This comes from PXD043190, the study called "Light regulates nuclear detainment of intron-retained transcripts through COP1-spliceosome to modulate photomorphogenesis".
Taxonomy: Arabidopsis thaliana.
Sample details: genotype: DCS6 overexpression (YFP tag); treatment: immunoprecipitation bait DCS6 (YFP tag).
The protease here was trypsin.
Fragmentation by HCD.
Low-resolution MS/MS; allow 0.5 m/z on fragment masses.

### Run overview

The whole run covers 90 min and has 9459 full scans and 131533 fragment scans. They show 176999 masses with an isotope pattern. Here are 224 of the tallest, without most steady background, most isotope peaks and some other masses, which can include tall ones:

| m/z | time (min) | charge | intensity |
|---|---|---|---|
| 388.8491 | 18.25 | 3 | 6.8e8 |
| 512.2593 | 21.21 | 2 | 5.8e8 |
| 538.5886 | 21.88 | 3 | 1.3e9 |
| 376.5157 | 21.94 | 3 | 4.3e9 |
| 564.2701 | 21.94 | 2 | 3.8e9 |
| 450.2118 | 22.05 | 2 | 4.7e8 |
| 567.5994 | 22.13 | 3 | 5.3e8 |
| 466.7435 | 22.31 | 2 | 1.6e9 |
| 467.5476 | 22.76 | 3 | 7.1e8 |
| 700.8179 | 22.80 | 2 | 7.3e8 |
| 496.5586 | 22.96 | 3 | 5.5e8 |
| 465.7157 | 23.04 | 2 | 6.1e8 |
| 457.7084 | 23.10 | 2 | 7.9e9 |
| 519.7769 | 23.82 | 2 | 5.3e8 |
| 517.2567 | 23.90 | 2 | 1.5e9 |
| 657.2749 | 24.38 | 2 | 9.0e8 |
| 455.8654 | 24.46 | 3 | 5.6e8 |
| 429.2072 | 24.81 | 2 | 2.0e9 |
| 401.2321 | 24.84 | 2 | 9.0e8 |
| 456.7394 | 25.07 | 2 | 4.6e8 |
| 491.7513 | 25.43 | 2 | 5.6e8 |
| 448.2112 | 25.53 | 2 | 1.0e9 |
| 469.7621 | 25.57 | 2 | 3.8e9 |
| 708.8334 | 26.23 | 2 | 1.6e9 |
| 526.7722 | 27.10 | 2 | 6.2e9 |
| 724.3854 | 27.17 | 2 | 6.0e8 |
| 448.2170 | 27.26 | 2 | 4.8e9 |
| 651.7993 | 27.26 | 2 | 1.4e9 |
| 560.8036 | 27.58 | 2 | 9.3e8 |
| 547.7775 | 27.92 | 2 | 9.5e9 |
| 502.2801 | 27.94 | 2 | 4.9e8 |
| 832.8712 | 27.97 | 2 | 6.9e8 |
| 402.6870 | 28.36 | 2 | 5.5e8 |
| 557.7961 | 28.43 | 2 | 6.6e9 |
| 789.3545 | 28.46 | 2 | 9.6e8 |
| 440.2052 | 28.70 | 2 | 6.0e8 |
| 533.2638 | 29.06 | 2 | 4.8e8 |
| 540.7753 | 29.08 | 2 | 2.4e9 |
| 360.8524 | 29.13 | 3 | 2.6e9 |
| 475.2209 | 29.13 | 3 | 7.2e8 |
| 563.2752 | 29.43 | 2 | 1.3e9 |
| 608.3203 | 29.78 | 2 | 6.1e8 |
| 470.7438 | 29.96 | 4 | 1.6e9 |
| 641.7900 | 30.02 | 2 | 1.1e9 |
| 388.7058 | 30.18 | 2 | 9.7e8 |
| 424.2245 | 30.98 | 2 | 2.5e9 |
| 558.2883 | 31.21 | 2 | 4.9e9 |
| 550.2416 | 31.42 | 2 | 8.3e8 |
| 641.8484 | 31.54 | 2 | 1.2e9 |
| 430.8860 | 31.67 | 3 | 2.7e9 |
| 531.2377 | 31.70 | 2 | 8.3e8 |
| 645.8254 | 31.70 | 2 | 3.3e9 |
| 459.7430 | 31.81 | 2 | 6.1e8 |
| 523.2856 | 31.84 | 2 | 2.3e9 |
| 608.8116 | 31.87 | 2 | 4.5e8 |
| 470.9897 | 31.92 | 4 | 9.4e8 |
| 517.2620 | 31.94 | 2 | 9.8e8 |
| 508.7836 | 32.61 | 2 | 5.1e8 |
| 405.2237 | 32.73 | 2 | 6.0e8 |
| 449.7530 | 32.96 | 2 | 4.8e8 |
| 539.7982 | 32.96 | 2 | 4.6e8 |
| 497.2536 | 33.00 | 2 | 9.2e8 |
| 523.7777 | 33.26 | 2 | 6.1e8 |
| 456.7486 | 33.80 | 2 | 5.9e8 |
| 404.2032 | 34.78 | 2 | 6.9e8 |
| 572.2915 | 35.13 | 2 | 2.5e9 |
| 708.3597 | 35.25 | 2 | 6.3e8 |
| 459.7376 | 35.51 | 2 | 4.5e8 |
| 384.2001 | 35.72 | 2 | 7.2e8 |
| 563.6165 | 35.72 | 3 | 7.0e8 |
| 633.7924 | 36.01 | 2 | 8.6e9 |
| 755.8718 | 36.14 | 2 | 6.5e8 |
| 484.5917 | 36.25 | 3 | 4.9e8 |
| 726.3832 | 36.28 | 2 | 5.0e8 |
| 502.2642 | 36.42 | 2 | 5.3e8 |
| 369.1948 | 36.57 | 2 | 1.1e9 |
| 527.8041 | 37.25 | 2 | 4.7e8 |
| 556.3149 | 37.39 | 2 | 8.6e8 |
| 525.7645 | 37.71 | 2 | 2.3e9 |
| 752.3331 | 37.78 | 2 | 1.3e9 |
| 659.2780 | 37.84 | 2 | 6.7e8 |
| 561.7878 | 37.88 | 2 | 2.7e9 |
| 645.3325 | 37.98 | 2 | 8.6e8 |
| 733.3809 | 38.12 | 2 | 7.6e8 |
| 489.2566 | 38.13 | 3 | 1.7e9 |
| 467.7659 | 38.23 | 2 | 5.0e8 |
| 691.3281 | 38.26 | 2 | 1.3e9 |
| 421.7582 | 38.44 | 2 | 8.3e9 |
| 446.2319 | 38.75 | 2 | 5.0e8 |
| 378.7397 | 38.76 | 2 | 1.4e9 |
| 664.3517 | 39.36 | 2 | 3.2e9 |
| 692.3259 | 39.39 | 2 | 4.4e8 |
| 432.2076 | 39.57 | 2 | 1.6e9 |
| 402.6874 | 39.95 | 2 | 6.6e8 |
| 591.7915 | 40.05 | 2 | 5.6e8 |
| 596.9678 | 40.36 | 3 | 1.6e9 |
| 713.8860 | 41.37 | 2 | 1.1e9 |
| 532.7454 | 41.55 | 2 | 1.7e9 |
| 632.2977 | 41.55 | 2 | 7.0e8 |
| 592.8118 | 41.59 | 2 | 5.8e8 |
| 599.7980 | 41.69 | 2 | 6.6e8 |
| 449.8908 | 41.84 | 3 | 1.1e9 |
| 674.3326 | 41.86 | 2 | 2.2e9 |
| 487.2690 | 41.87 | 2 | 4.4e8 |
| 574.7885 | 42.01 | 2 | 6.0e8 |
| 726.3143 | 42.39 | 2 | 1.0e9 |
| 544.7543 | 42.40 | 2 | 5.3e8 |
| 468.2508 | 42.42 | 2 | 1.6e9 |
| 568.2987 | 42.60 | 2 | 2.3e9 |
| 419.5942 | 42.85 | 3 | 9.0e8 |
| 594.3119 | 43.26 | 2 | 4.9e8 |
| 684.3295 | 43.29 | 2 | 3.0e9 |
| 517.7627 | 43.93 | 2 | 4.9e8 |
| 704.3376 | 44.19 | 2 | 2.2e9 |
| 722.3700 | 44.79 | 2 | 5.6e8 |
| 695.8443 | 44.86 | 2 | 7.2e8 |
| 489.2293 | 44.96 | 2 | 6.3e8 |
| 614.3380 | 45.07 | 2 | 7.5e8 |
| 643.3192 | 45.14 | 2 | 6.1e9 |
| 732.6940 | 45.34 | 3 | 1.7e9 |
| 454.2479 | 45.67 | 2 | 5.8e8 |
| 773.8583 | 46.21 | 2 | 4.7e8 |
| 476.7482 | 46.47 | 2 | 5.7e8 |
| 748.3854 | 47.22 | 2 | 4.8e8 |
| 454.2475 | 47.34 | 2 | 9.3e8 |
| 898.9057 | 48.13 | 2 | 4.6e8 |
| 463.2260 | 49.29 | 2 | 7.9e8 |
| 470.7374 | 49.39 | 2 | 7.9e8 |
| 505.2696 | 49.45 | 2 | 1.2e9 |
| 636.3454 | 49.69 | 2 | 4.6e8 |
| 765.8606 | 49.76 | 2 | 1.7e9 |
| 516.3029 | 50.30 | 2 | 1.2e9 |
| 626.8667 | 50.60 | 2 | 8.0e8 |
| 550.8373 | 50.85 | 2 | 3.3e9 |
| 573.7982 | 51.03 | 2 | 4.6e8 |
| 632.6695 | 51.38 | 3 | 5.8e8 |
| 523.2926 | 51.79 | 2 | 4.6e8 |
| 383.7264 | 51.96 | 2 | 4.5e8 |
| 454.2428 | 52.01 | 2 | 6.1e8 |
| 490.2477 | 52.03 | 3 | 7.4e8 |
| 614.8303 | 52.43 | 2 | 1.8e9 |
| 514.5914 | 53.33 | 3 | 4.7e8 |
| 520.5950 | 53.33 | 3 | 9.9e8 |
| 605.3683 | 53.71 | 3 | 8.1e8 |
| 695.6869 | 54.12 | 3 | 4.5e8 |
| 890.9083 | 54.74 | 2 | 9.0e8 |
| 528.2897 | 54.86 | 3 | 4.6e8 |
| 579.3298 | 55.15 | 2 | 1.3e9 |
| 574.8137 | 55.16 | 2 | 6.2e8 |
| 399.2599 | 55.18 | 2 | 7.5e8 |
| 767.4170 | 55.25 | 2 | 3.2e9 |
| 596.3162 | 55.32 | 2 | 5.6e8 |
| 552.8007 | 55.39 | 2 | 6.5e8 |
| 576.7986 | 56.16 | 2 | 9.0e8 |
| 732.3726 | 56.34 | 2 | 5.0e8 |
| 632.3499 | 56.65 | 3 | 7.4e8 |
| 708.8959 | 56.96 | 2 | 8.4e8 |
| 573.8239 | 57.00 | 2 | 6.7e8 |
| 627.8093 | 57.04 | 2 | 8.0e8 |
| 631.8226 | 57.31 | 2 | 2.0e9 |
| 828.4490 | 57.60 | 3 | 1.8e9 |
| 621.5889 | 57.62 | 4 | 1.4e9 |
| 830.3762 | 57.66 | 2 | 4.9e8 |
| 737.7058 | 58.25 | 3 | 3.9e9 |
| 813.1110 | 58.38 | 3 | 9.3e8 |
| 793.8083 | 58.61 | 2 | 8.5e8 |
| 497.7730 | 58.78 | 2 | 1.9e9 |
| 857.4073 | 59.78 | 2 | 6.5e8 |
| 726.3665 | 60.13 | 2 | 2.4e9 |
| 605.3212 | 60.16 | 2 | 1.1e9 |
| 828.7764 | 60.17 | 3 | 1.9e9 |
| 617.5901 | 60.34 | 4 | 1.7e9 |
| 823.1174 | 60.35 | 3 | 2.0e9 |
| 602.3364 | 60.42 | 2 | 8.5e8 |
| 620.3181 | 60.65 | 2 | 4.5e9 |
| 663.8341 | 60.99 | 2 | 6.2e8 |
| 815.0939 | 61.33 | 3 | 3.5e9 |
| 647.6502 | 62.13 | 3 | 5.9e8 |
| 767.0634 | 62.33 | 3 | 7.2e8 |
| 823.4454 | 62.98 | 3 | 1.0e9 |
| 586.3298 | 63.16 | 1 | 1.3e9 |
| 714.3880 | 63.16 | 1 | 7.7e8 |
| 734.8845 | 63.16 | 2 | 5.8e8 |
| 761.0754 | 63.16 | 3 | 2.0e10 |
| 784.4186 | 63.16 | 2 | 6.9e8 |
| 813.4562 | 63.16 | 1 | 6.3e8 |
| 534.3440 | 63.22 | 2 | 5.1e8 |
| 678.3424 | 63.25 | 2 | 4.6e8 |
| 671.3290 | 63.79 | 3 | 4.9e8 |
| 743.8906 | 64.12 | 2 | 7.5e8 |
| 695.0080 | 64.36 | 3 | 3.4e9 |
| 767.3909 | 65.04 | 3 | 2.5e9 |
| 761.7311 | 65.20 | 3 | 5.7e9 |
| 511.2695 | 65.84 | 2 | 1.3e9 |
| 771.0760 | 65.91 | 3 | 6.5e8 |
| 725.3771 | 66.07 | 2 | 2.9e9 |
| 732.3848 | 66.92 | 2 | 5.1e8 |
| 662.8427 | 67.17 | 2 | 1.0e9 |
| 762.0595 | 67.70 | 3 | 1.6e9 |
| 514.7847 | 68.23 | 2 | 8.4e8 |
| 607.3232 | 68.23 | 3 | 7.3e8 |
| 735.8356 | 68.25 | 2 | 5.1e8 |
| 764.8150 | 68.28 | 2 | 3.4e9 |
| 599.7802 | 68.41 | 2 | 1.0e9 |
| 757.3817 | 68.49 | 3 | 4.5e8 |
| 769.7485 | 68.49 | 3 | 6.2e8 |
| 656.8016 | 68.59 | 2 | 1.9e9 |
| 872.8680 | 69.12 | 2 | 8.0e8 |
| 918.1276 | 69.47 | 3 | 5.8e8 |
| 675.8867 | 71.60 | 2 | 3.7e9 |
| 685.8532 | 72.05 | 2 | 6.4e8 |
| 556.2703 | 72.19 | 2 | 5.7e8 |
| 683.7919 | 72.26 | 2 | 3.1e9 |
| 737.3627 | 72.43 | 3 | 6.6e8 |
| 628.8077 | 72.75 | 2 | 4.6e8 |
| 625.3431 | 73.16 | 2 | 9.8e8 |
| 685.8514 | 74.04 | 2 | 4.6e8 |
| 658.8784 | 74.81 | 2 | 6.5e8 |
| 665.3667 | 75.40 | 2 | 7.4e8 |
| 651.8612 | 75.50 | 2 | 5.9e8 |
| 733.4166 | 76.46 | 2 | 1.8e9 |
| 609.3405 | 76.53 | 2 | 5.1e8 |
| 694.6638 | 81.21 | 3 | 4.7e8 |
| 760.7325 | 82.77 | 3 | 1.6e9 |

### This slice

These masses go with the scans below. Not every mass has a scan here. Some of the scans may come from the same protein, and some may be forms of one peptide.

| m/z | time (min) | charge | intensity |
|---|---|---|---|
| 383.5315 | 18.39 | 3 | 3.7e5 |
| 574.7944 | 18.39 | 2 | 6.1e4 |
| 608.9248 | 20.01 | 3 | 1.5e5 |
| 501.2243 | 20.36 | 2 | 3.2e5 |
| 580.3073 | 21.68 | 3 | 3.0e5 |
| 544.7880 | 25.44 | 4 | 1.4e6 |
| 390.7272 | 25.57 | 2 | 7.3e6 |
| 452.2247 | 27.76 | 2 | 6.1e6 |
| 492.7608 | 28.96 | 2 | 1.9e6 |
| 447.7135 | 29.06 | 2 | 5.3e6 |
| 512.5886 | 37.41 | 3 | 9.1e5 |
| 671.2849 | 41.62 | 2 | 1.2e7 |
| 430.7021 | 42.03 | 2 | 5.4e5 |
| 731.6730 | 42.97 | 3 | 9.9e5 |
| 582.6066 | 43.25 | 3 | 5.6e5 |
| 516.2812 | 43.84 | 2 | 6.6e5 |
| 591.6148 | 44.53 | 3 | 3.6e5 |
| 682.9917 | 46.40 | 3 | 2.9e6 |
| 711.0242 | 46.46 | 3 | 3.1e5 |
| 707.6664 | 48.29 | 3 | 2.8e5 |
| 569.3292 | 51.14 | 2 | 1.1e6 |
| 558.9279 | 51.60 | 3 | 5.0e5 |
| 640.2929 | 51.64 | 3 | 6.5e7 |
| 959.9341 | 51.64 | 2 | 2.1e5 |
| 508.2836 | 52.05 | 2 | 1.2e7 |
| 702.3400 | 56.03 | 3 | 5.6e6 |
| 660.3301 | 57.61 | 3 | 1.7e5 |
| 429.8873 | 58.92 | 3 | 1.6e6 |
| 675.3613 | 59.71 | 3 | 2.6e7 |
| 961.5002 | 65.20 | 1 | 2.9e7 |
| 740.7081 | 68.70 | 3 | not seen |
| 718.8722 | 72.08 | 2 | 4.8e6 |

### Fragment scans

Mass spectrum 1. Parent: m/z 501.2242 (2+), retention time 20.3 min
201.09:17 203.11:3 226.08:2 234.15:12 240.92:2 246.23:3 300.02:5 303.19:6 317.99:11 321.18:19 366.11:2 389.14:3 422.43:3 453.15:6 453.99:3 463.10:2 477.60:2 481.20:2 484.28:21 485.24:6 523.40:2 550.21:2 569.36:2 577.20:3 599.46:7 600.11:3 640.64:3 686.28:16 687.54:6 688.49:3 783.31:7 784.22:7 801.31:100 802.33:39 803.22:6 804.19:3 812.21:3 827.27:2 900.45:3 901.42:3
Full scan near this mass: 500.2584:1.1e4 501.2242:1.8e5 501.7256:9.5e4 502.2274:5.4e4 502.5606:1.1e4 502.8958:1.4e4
Fragment annotation: 201.09 (b2); 234.15 (y2); 303.19 (y3-H2O); 321.18 (y3); 484.28 (y4); 485.24 (y4 13C); 686.28 (y6); 783.31 (y7-H2O); 801.31 (y7); 802.33 (y7 13C); 900.45 (y8)
Peptide matches:
* TVDSDYSSK, very high, 99%

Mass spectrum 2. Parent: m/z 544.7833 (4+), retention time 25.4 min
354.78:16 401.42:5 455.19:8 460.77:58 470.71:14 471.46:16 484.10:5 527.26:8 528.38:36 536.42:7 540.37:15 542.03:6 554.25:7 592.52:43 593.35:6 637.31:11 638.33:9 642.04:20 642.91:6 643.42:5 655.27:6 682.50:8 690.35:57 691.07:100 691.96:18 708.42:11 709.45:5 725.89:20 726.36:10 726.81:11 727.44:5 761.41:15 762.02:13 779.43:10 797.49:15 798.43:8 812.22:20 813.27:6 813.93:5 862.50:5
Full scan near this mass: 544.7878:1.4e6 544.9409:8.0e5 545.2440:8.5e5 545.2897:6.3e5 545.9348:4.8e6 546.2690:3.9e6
Fragment annotation: 455.19 (b4); 460.77 (y12+++); 470.71 (y8++); 528.38 (y9++); 540.37 (parent-H2O++++); 554.25 (b5); 592.52 (y10++); 637.31 (b6-H2O); 642.04 (y11++); 655.27 (b6); 690.35 (y12++); 708.42 (b7-H2O); 709.45 (b7-H2O 13C); 725.89 (y13++); 726.36 (b7); 761.41 (y14++); 779.43 (b8-H2O); 797.49 (b8); 798.43 (b8 13C); 812.22 (y15++)
Peptide matches:
* HSETVTAAPVKDSAPERPQR, very high, 99%

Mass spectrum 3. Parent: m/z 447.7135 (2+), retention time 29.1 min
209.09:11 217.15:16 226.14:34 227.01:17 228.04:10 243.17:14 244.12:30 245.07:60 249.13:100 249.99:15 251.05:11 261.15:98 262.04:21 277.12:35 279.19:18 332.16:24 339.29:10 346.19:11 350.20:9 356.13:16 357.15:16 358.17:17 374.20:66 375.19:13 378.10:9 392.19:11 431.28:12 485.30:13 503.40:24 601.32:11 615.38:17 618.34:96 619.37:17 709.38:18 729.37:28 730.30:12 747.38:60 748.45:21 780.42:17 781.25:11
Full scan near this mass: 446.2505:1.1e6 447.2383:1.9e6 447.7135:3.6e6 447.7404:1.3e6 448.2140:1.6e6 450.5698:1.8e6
Fragment annotation: 243.17 (y2-H2O); 244.12 (y2-NH3); 249.13 (a2); 261.15 (y2); 277.12 (b2); 392.19 (b3); 485.30 (y4-H2O); 503.40 (y4); 601.32 (y5-NH3); 618.34 (y5); 619.37 (y5 13C); 729.37 (y6-H2O); 747.38 (y6); 748.45 (y6 13C)
Peptide matches:
* FEDEINK, very high, 99%

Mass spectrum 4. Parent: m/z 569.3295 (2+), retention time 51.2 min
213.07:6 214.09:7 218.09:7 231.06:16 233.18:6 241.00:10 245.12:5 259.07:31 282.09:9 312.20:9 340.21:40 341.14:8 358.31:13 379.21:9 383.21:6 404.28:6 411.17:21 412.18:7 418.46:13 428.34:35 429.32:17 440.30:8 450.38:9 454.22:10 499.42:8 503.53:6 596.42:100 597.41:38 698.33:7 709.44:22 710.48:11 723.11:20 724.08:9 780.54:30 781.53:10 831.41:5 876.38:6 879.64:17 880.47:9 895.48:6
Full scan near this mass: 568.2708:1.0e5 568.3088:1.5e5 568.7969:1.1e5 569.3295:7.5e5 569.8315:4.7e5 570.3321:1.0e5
Fragment annotation: 218.09 (y2); 231.06 (a2); 259.07 (b2); 340.21 (b3-H2O); 358.31 (b3); 411.17 (b4-H2O); 428.34 (y4); 440.30 (y9++); 499.42 (y5); 596.42 (y6); 597.41 (y6 13C); 709.44 (y7); 780.54 (y8); 781.53 (y8 13C); 879.64 (y9); 880.47 (y9 13C)
Peptide matches:
* EEVALPAPIAK, very high, 99%

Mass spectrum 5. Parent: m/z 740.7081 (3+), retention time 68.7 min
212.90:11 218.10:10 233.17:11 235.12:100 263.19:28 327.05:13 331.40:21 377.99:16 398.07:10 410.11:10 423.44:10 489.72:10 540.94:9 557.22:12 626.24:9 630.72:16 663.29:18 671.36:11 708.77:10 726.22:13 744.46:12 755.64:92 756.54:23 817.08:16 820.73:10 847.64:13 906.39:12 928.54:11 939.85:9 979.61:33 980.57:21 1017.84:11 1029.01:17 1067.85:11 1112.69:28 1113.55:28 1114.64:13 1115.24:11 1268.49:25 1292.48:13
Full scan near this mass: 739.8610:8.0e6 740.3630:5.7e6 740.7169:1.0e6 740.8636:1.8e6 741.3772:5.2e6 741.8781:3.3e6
Fragment annotation: 218.10 (y2); 235.12 (a2); 263.19 (b2); 331.40 (y3); 410.11 (b3); 557.22 (y11++); 755.64 (y14++); 906.39 (y16++); 928.54 (y9); 979.61 (y17++); 1112.69 (y11); 1292.48 (b10)
Peptide matches:
* YVFWDPYHPSEAANVIIAK, high, 90%

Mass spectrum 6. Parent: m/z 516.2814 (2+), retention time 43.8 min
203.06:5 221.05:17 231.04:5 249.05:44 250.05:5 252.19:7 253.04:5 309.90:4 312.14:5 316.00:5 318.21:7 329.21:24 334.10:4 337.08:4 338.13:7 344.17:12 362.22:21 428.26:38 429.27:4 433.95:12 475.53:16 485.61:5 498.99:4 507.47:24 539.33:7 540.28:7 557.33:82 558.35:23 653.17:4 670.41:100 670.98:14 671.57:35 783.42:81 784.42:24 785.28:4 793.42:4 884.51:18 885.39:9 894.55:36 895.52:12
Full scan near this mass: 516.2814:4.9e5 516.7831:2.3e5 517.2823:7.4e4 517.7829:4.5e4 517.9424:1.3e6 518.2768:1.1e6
Fragment annotation: 221.05 (a2); 231.04 (b2-H2O); 249.05 (b2); 312.14 (y3-NH3); 329.21 (y3); 334.10 (a3); 344.17 (b3-H2O); 362.22 (b3); 428.26 (y4); 429.27 (y4 13C); 433.95 (y8-H2O++); 507.47 (parent-H2O++); 539.33 (y5-H2O); 557.33 (y5); 558.35 (y5 13C); 670.41 (y6); 783.42 (y7); 784.42 (y7 13C); 884.51 (y8); 885.39 (y8 13C)
Peptide matches:
* M(ox)TLIEVGPR, very high, 99%

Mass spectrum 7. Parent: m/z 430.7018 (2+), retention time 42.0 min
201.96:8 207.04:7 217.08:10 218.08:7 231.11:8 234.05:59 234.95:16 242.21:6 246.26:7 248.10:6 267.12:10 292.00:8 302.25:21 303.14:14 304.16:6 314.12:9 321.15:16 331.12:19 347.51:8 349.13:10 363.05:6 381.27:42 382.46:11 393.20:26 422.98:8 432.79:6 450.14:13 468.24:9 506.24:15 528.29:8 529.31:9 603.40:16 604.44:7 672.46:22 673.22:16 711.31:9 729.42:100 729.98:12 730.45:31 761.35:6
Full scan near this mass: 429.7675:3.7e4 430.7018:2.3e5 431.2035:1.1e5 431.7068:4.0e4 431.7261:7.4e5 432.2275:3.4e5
Fragment annotation: 217.08 (y2-NH3); 234.05 (y2); 246.26 (b3); 381.27 (y3); 382.46 (y3 13C); 528.29 (y4); 672.46 (y6); 711.31 (y7-H2O); 729.42 (y7)
Peptide matches:
* MGGSFFSK, high, 90%

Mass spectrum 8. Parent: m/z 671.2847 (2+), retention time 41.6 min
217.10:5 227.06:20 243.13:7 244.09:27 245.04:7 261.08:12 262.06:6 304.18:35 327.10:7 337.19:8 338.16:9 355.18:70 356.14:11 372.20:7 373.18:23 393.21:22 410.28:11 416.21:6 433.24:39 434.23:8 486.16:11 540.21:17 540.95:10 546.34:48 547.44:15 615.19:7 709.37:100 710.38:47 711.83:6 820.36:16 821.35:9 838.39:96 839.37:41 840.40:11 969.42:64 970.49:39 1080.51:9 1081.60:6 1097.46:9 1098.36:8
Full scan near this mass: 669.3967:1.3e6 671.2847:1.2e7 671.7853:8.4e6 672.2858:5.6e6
Fragment annotation: 217.10 (a2); 227.06 (b2-H2O); 304.18 (y2); 355.18 (b3-H2O or y5++); 373.18 (b3); 416.21 (y3-NH3); 433.24 (y3); 434.23 (y3 13C); 486.16 (b4-H2O); 546.34 (y4); 547.44 (y4 13C); 615.19 (b5-H2O); 709.37 (y5); 710.38 (y5 13C); 820.36 (y6-H2O); 838.39 (y6); 839.37 (y6 13C); 969.42 (y7); 970.49 (y7 13C); 1080.51 (y8-NH3); 1081.60 (y8-NH3 13C); 1097.46 (y8)
Peptide matches:
* EDQMEYIEER, low, 50%
* EDQMEYLEER, low, 50%
Mass alone cannot separate the I and L versions.

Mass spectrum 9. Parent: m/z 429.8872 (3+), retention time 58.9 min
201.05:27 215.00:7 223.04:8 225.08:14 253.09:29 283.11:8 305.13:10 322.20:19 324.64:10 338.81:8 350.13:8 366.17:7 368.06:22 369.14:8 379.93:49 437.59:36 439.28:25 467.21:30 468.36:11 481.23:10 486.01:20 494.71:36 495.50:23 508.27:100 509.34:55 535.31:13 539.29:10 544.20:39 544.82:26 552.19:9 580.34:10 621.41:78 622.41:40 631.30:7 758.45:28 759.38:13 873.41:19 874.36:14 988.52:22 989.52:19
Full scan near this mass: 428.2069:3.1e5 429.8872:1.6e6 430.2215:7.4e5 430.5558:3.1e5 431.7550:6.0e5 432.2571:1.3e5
Fragment annotation: 201.05 (b2); 283.11 (b3-NH3); 305.13 (y2-NH3); 322.20 (y2); 379.93 (y5++); 437.59 (y6++); 494.71 (y7++); 508.27 (y3); 535.31 (y8-H2O++); 544.20 (y8++); 621.41 (y4); 622.41 (y4 13C); 758.45 (y5); 759.38 (y5 13C); 873.41 (y6); 988.52 (y7)
Peptide matches:
* SIVDDHIWFR, very high, 99%

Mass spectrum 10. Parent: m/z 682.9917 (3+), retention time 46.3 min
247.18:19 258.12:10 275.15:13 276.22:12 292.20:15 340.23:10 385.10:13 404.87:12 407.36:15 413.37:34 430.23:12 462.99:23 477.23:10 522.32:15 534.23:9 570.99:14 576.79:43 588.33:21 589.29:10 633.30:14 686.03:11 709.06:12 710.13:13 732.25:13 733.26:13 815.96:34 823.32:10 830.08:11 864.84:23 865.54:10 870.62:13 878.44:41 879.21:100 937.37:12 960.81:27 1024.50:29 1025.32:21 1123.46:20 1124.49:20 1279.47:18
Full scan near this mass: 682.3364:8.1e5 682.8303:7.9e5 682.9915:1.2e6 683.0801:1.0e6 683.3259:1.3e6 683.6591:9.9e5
Fragment annotation: 258.12 (y2-H2O); 275.15 (b2-NH3); 292.20 (b2); 385.10 (b6++); 407.36 (y3); 413.37 (b7++); 462.99 (b8++); 522.32 (y4); 709.06 (y12++); 823.32 (y6); 830.08 (y14++); 878.44 (y15++); 937.37 (y7); 1024.50 (y8); 1025.32 (y8 13C); 1123.46 (y9); 1279.47 (y11)
Peptide matches:
* KYPIEHGVVSNWDDMEK, very high, 99%

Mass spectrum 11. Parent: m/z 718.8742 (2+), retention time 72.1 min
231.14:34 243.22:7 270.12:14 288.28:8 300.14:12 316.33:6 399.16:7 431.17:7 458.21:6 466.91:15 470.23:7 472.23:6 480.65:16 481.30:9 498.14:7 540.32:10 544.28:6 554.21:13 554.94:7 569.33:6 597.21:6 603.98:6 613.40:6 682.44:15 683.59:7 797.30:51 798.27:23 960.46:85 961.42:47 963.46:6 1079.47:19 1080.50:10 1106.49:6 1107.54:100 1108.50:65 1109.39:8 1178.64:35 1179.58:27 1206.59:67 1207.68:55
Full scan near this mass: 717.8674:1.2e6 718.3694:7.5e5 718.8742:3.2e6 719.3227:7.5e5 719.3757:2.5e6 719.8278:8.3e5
Fragment annotation: 231.14 (y2); 470.23 (b4); 480.65 (b8++); 554.21 (b9++); 603.98 (b10++); 682.44 (b6); 797.30 (b7); 798.27 (b7 13C); 960.46 (b8); 961.42 (b8 13C); 1079.47 (a9); 1107.54 (b9); 1108.50 (b9 13C); 1178.64 (a10); 1206.59 (b10); 1207.68 (b10 13C)
Peptide matches:
* ARELPDDYFVVL, very high, 99%

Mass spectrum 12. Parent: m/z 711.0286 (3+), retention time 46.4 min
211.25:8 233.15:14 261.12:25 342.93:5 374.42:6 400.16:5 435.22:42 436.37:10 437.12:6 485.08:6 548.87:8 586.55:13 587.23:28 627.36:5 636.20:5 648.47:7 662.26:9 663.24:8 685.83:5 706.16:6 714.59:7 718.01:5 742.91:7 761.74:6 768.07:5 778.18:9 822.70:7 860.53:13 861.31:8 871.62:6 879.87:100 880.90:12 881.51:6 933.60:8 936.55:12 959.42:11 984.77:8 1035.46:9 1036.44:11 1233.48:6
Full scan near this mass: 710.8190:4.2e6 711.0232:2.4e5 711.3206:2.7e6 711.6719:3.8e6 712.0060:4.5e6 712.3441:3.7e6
Fragment annotation: 233.15 (a2); 261.12 (b2); 435.22 (y3); 436.37 (y3 13C); 548.87 (y9++); 587.23 (b10++); 627.36 (b11-H2O++); 636.20 (b11++); 685.83 (b12++); 742.91 (b13++); 860.53 (y7); 879.87 (y15++); 881.51 (b8-NH3); 959.42 (y8); 984.77 (y17++); 1035.46 (b9); 1233.48 (y10)
Peptide matches:
* YPLPQGEIHHVVNPDPYR, very high, 99%

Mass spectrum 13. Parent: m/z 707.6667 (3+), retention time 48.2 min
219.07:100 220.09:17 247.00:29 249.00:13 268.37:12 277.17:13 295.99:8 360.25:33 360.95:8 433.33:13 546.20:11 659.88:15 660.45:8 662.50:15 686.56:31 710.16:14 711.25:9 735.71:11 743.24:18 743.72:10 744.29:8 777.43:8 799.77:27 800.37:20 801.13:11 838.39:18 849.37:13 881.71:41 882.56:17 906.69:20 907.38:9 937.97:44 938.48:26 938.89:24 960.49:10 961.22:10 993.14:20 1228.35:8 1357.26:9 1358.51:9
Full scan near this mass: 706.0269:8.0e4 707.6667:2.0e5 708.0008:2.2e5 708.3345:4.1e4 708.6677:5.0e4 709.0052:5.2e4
Fragment annotation: 219.07 (a2); 247.00 (b2); 360.25 (b3); 433.33 (y3); 546.20 (y4); 743.24 (y11++); 799.77 (y12++); 838.39 (y6); 881.71 (y13++); 937.97 (y14++); 1228.35 (y9)
Peptide matches:
* M(ox)VLYLKEDQM(ox)EYIEER, low, 50%
* M(ox)VLYLKEDQM(ox)EYLEER, low, 50%
Mass alone cannot separate the I and L versions.

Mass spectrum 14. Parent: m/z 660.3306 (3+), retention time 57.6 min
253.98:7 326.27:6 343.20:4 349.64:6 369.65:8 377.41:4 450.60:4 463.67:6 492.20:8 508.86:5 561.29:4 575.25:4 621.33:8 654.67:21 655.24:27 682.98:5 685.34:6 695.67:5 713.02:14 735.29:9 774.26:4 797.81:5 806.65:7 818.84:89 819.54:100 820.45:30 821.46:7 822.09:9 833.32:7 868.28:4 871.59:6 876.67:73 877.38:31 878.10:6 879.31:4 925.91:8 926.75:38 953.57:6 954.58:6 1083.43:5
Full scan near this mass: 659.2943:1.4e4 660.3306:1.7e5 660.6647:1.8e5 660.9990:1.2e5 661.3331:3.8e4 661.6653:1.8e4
Fragment annotation: 326.27 (b3-NH3); 343.20 (b3); 492.20 (y4); 621.33 (y5); 654.67 (parent-H2O+++); 713.02 (y11++); 735.29 (y6); 818.84 (y13++); 876.67 (y14++); 925.91 (y15++); 953.57 (y8)
Peptide matches:
* KVDPDRWEFANEGFLR, very high, 99%

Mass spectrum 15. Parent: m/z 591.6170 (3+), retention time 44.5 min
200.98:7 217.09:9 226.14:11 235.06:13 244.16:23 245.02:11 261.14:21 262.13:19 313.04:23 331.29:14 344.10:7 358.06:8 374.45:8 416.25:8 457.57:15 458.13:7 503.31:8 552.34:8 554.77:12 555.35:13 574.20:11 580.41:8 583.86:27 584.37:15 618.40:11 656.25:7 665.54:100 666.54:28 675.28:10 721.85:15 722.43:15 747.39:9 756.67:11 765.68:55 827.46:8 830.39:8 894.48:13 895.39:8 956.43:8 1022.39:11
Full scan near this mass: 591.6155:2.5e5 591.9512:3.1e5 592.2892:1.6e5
Compared with scan 3, the neutral mass is about 878.42 Da heavier. Shared peaks include scan 3's y2, y4, y5 and y6.
Fragment annotation: 226.14 (b3-H2O); 244.16 (b3); 261.14 (y2); 331.29 (b4); 374.45 (y3 or y6++); 416.25 (a5); 503.31 (y4); 555.35 (y9++); 583.86 (y10++); 618.40 (y5); 656.25 (y11-H2O++); 665.54 (y11++); 721.85 (y12++); 747.39 (y6); 756.67 (y13-H2O++ or b14++); 765.68 (y13++); 830.39 (y14++); 894.48 (y7); 895.39 (y7 13C); 1022.39 (y8)
Peptide matches:
* GGESIYGSKFEDEINK, very high, 99%

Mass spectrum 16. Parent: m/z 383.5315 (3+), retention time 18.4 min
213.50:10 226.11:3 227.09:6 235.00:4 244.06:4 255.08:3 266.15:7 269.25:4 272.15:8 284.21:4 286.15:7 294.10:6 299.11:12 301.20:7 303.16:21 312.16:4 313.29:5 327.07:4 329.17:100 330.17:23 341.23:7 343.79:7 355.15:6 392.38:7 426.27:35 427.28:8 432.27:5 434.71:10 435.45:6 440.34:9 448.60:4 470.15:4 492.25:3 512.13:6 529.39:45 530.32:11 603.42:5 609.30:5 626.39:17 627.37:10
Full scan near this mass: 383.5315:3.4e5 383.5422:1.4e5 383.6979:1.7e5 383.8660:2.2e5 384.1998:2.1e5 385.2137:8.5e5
Fragment annotation: 213.50 (b4++); 272.15 (b2); 286.15 (y2-NH3); 301.20 (a3); 303.16 (y2); 312.16 (b3-NH3); 329.17 (b3); 426.27 (b4); 427.28 (b4 13C); 432.27 (y3); 529.39 (y4); 530.32 (y4 13C); 626.39 (y5)
Peptide matches:
* RDGPPPPEQR, very high, 99%

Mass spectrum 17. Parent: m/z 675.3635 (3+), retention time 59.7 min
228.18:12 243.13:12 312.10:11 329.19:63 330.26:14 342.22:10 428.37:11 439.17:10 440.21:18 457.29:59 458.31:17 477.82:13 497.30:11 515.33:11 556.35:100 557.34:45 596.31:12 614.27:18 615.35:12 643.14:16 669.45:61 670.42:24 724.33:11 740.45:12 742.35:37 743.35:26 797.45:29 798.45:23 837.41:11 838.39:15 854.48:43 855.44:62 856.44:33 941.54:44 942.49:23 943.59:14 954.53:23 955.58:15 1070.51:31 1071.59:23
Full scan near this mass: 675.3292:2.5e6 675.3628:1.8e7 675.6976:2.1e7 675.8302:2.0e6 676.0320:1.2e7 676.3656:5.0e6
Fragment annotation: no assignments
Peptide matches: unassigned

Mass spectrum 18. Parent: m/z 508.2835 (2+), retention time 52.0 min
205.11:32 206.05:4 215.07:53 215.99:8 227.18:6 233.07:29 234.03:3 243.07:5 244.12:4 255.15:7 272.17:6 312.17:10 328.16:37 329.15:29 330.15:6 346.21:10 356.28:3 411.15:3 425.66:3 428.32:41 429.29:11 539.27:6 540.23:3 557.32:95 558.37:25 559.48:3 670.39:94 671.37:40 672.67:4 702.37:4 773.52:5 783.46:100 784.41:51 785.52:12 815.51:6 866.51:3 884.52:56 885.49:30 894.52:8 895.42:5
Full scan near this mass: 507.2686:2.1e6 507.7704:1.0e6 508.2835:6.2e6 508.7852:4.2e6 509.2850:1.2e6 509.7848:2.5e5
Against scan 6, this peptide measures about 16.00 Da lighter. The peaks in common include that scan's y3, y4, y5, y6, y7 and y8. Shifted by that mass: that scan's b2 to 233.07, b3 to 346.21.
Fragment annotation: 205.11 (a2); 215.07 (b2-H2O); 233.07 (b2); 255.15 (y2-NH3); 272.17 (y2); 312.17 (y3-NH3); 328.16 (b3-H2O); 329.15 (y3); 346.21 (b3); 411.15 (y4-NH3); 428.32 (y4); 429.29 (y4 13C); 539.27 (y5-H2O); 557.32 (y5); 558.37 (y5 13C); 670.39 (y6); 671.37 (y6 13C); 783.46 (y7); 784.41 (y7 13C); 866.51 (y8-H2O); 884.52 (y8); 885.49 (y8 13C)
Peptide matches:
* MTLIEVGPR, very high, 99%

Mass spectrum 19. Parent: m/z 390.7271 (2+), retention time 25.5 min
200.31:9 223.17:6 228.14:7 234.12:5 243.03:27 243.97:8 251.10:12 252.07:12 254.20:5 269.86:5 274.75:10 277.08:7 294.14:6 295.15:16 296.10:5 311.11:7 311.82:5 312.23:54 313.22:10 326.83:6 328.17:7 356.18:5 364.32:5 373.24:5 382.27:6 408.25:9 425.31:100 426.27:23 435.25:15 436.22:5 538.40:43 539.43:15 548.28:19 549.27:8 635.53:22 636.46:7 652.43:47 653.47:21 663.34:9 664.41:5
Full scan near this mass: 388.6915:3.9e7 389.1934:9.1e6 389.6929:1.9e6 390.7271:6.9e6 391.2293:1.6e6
Fragment annotation: 294.14 (y2-H2O); 312.23 (y2); 326.83 (y5++); 356.18 (b4); 408.25 (y3-NH3); 425.31 (y3); 426.27 (y3 13C); 652.43 (y5); 653.47 (y5 13C)
Peptide matches:
* GAINIHR, low, 60%
* NGALLHR, very low, 10%
Another sequence also explains some of the peaks.

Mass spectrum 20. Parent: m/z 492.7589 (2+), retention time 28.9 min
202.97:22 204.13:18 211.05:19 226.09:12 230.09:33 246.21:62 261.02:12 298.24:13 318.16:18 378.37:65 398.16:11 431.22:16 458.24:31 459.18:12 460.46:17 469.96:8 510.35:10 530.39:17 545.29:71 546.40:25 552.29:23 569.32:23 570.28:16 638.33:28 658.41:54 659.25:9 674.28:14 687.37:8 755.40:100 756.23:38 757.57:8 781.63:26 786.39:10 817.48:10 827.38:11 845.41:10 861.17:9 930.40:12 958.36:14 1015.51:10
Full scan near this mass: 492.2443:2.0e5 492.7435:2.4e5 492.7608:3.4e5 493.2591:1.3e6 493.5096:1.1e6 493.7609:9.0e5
Fragment annotation: 230.09 (b3); 246.21 (y2); 378.37 (y7++); 458.24 (y4); 459.18 (y4 13C); 545.29 (y5); 546.40 (y5 13C); 658.41 (y6); 659.25 (y6 13C); 755.40 (y7); 756.23 (y7 13C)
Peptide matches:
* SAAPLSPDAR, very high, 99%

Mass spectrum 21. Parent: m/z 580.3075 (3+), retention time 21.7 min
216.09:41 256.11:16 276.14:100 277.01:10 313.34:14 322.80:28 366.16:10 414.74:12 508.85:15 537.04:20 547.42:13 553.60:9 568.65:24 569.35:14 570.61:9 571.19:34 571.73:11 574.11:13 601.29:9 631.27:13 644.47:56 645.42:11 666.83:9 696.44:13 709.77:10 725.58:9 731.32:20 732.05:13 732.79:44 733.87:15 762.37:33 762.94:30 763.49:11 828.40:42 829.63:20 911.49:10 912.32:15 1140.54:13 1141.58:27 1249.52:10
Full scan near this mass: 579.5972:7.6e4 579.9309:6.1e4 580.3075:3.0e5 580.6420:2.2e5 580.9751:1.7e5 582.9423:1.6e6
Fragment annotation: 216.09 (b2); 256.11 (b3-NH3); 276.14 (y2); 322.80 (y6++); 366.16 (y7++ or b11+++); 414.74 (y8++); 508.85 (y15+++); 571.19 (y11++); 644.47 (y6); 645.42 (y6 13C); 696.44 (b7); 731.32 (y7); 732.79 (b15++); 762.37 (y15++); 828.40 (y8); 911.49 (b9); 1140.54 (y11); 1249.52 (b13)
Peptide matches:
* SQGPTKPSKPSPGVDTR, very high, 99%

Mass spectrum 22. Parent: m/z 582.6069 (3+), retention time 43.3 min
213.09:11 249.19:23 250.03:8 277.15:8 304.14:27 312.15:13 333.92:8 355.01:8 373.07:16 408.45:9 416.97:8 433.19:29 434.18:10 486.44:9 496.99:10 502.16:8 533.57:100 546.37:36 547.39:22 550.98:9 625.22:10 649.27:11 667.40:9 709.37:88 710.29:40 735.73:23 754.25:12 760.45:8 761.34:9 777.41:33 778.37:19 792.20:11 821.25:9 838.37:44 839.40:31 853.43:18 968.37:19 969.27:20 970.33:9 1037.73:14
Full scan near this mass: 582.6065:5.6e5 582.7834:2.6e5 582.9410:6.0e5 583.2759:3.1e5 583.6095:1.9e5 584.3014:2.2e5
Fragment annotation: 249.19 (a2); 277.15 (b2); 304.14 (y2); 355.01 (y5++); 433.19 (y3); 434.18 (y3 13C); 546.37 (y4); 649.27 (b5); 709.37 (y5); 710.29 (y5 13C); 735.73 (y11++); 777.41 (b6); 778.37 (b6 13C); 792.20 (y12++); 838.37 (y6)
Peptide matches:
* YLKEDQMEYIEER, low, 50%
* YLKEDQMEYLEER, low, 50%
Mass alone cannot separate the I and L versions.

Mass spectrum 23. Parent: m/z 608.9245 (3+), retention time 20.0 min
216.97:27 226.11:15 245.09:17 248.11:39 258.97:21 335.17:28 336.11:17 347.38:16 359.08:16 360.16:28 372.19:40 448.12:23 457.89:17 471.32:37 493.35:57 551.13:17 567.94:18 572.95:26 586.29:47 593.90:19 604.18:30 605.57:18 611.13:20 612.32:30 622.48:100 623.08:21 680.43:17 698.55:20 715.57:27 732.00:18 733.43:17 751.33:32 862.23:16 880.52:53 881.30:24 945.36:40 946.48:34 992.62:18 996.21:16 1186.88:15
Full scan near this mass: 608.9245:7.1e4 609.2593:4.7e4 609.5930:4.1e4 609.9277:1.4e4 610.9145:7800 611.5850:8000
Fragment annotation: 226.11 (b2-NH3); 248.11 (y2); 335.17 (y3); 372.19 (b3); 471.32 (b4); 493.35 (y5); 586.29 (b5); 622.48 (y6); 715.57 (b6); 733.43 (y7-H2O); 751.33 (y7); 880.52 (y8); 945.36 (b8)
Peptide matches:
* NKEVDEDDEEEGTSTK, very high, 99%

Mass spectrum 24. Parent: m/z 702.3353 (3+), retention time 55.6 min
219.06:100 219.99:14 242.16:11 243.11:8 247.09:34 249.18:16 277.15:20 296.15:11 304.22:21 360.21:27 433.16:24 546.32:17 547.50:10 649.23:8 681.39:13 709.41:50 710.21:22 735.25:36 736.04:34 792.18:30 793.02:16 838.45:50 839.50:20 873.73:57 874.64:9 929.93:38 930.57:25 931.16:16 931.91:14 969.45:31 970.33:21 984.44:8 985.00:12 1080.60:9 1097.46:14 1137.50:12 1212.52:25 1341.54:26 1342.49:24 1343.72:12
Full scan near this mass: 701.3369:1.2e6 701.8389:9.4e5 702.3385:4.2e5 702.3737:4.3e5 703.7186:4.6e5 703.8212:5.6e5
Fragment annotation: 219.06 (a2); 247.09 (b2); 304.22 (y2); 360.21 (b3); 433.16 (y3); 546.32 (y4); 709.41 (y5); 710.21 (y5 13C); 735.25 (y11++); 792.18 (y12++); 838.45 (y6); 839.50 (y6 13C); 873.73 (y13++); 929.93 (y14++); 969.45 (y7); 970.33 (y7 13C); 1097.46 (y8); 1212.52 (y9); 1341.54 (y10); 1342.49 (y10 13C)
Peptide matches:
* M(ox)VLYLKEDQMEYIEER, low, 50%
* M(ox)VLYLKEDQMEYLEER, low, 50%
Mass alone cannot separate the I and L versions.

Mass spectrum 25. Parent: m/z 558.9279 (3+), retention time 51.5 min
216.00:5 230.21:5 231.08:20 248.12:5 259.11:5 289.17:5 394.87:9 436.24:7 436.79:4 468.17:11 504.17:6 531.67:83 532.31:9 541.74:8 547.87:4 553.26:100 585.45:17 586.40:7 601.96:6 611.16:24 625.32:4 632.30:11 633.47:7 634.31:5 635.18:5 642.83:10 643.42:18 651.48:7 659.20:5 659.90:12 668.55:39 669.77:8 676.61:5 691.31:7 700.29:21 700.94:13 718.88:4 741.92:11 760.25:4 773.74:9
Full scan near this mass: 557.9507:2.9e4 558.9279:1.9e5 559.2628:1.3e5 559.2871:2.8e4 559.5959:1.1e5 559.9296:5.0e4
Fragment annotation: 248.12 (a2); 259.11 (b2-NH3); 289.17 (y3); 394.87 (y7++); 436.24 (y4); 468.17 (y8++); 541.74 (y9++); 553.26 (parent-H2O+++); 585.45 (y10++); 632.30 (y6); 642.83 (y11++); 700.29 (y12++); 741.92 (b13-H2O++); 773.74 (y13++)
Peptide matches:
* QFDDSFM(ox)RPVFGGR, very high, 99%

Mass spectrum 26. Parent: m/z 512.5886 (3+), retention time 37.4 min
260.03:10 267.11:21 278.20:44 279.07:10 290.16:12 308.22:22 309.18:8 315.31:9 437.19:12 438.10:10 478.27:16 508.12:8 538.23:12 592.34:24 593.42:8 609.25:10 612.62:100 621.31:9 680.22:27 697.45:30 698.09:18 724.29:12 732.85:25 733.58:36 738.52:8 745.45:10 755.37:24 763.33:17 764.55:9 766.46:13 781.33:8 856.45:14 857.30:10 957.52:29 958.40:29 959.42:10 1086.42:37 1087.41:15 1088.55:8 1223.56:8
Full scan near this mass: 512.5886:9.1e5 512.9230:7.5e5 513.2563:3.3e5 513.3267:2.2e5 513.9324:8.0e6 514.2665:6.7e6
Fragment annotation: 278.20 (y2); 290.16 (b6++); 478.27 (y4); 592.34 (y5); 593.42 (y5 13C); 612.62 (y10++); 680.22 (b7); 697.45 (y12++); 732.85 (y13++); 755.37 (y6); 781.33 (b8); 856.45 (y7); 857.30 (y7 13C); 957.52 (y8); 1086.42 (y9); 1087.41 (y9 13C); 1223.56 (y10)
Peptide matches:
* AAGIHETTYNSIMK, very high, 99%

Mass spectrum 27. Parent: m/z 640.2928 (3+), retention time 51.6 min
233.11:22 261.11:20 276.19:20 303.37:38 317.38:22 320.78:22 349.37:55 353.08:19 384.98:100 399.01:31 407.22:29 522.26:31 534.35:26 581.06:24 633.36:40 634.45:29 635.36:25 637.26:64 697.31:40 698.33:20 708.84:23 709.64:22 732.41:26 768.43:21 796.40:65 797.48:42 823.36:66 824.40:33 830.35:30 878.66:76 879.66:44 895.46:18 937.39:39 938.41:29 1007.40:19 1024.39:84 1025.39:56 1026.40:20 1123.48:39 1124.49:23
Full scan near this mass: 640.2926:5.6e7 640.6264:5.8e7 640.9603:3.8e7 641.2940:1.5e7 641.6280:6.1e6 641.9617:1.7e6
Relative to scan 10, the neutral mass is about 128.10 Da lighter. Recurring here: that scan's y4, y6, y7, y8, y9, y12++, y14++ and y15++. Shifted by that mass, divided by the ion's charge: scan 10's b6++ to 320.78 (b5++ here), b7++ to 349.37 (b6++ here), b8++ to 399.01 (b7++ here).
Fragment annotation: 233.11 (a2); 261.11 (b2); 276.19 (y2); 320.78 (b5++); 349.37 (b6++); 399.01 (b7++); 407.22 (y3); 522.26 (y4); 637.26 (y5); 697.31 (b6); 698.33 (b6 13C); 708.84 (y12++); 768.43 (a7); 796.40 (b7); 797.48 (b7 13C); 823.36 (y6); 824.40 (y6 13C); 830.35 (y14++); 878.66 (y15++); 895.46 (b8); 937.39 (y7); 938.41 (y7 13C); 1007.40 (y8-NH3); 1024.39 (y8); 1025.39 (y8 13C); 1123.48 (y9); 1124.49 (y9 13C)
Peptide matches:
* YPIEHGVVSNWDDMEK, very high, 99%

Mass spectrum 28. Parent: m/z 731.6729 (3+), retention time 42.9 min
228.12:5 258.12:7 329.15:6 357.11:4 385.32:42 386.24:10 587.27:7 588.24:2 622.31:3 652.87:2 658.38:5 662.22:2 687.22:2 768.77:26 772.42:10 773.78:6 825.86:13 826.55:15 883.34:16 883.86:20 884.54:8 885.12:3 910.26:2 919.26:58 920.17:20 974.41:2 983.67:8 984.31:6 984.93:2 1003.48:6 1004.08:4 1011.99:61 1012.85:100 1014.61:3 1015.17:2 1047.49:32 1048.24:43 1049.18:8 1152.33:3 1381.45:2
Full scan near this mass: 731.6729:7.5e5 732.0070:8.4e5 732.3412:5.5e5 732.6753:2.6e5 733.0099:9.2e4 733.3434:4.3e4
Fragment annotation: 228.12 (b3); 357.11 (b4); 385.32 (y3); 386.24 (y3 13C); 587.27 (y5); 588.24 (y5 13C); 622.31 (y11++); 652.87 (b12-H2O++); 687.22 (y12++); 768.77 (y13++ or b14++); 772.42 (y7); 825.86 (y14++); 883.86 (y15++); 919.26 (y16++); 974.41 (y17-H2O++); 983.67 (y17++); 1011.99 (y18++); 1047.49 (y19++)
Peptide matches:
* VAGEADDYERESVNASDPLR, very high, 99%

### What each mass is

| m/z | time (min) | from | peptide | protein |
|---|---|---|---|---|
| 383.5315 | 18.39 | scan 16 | RDGPPPPEQR | MORF9 |
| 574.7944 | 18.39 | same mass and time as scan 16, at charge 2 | RDGPPPPEQR | MORF9 |
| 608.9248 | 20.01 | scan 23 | NKEVDEDDEEEGTSTK | polynucleotide adenylyltransferase (Q9FHZ9) |
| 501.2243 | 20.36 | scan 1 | TVDSDYSSK | MORF9 |
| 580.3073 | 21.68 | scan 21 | SQGPTKPSKPSPGVDTR | ndhT |
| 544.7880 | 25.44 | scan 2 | HSETVTAAPVKDSAPERPQR | BRIX1-1 |
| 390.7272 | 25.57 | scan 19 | GAINIHR (uncertain) | - |
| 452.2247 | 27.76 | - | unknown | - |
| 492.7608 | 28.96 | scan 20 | SAAPLSPDAR | PPD5 |
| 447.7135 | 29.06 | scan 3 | FEDEINK | CYP18-2 |
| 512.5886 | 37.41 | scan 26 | AAGIHETTYNSIMK | ACT8 (or a close relative) |
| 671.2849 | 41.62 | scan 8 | EDQMEYIEER (I or L uncertain) | HSP90-3 (or a close relative) |
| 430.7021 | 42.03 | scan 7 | MGGSFFSK | polynucleotide adenylyltransferase (Q9FHZ9) |
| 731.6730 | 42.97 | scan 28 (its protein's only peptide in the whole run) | VAGEADDYERESVNASDPLR | TFIIS (rests on one peptide) |
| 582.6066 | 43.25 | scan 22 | YLKEDQMEYIEER (I or L uncertain) | HSP90-3 (or a close relative) |
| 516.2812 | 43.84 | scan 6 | M(ox)TLIEVGPR | BRIX1-1 (or a close relative) |
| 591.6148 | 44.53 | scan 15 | GGESIYGSKFEDEINK | CYP18-2 |
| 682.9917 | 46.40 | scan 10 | KYPIEHGVVSNWDDMEK | ACT8 (or a close relative) |
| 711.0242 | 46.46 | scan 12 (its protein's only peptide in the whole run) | YPLPQGEIHHVVNPDPYR | AGT2 (rests on one peptide) |
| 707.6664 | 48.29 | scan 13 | M(ox)VLYLKEDQM(ox)EYIEER (I or L uncertain) | HSP90-3 |
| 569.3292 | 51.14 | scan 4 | EEVALPAPIAK | GCN2 |
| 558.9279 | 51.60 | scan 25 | QFDDSFM(ox)RPVFGGR | NHX1 |
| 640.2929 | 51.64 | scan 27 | YPIEHGVVSNWDDMEK | ACT8 (or a close relative) |
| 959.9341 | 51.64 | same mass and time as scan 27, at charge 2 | YPIEHGVVSNWDDMEK | ACT8 (or a close relative) |
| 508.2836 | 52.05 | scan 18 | MTLIEVGPR | BRIX1-1 (or a close relative) |
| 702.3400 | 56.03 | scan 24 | M(ox)VLYLKEDQMEYIEER (I or L uncertain) | HSP90-3 |
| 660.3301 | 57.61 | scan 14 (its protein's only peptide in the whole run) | KVDPDRWEFANEGFLR | HSFA1A (or a close relative) (rests on one peptide) |
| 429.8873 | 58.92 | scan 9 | SIVDDHIWFR | BRIX1-1 |
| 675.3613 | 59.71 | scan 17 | unknown | - |
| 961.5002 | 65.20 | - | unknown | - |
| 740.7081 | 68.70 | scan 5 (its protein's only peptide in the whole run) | YVFWDPYHPSEAANVIIAK | At2g23540 (rests on one peptide) |
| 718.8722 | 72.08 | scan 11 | ARELPDDYFVVL | FAB2 |

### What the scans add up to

- Scans 1 and 16: 2 peptides of Multiple organellar RNA editing factor 9, chloroplastic (MORF9, Q9LPZ1). These scans cover residues 61-69 and 211-220 of its 232 residues.
- Scans 2, 6, 9 and 18: 3 peptides of Ribosome biogenesis protein BRX1 homolog 1 (BRIX1-1, Q9LE16). These scans cover residues 7-26, 203-212 and 234-242 of its 315 residues. 1 of the peptides could also come from a close relative.
- Scans 3 and 15: 2 peptides of Peptidyl-prolyl cis-trans isomerase CYP18-2 (CYP18-2, Q9SIH1). These scans cover residues 71-86 of its 164 residues.
- Scans 7 and 23: 2 peptides of polynucleotide adenylyltransferase (Q9FHZ9). These scans cover residues 339-346 and 501-516 of its 533 residues.
- Scans 8, 13, 22 and 24: 3 peptides of Heat shock protein 90-3 (HSP90-3, P51818). These scans cover residues 174-189 of its 699 residues. 2 of the peptides could also come from a close relative.
- Scans 10, 26 and 27: 3 peptides of Actin-8 (ACT8, Q96293). These scans cover residues 70-86 and 273-286 of its 377 residues. Each could also come from a close relative.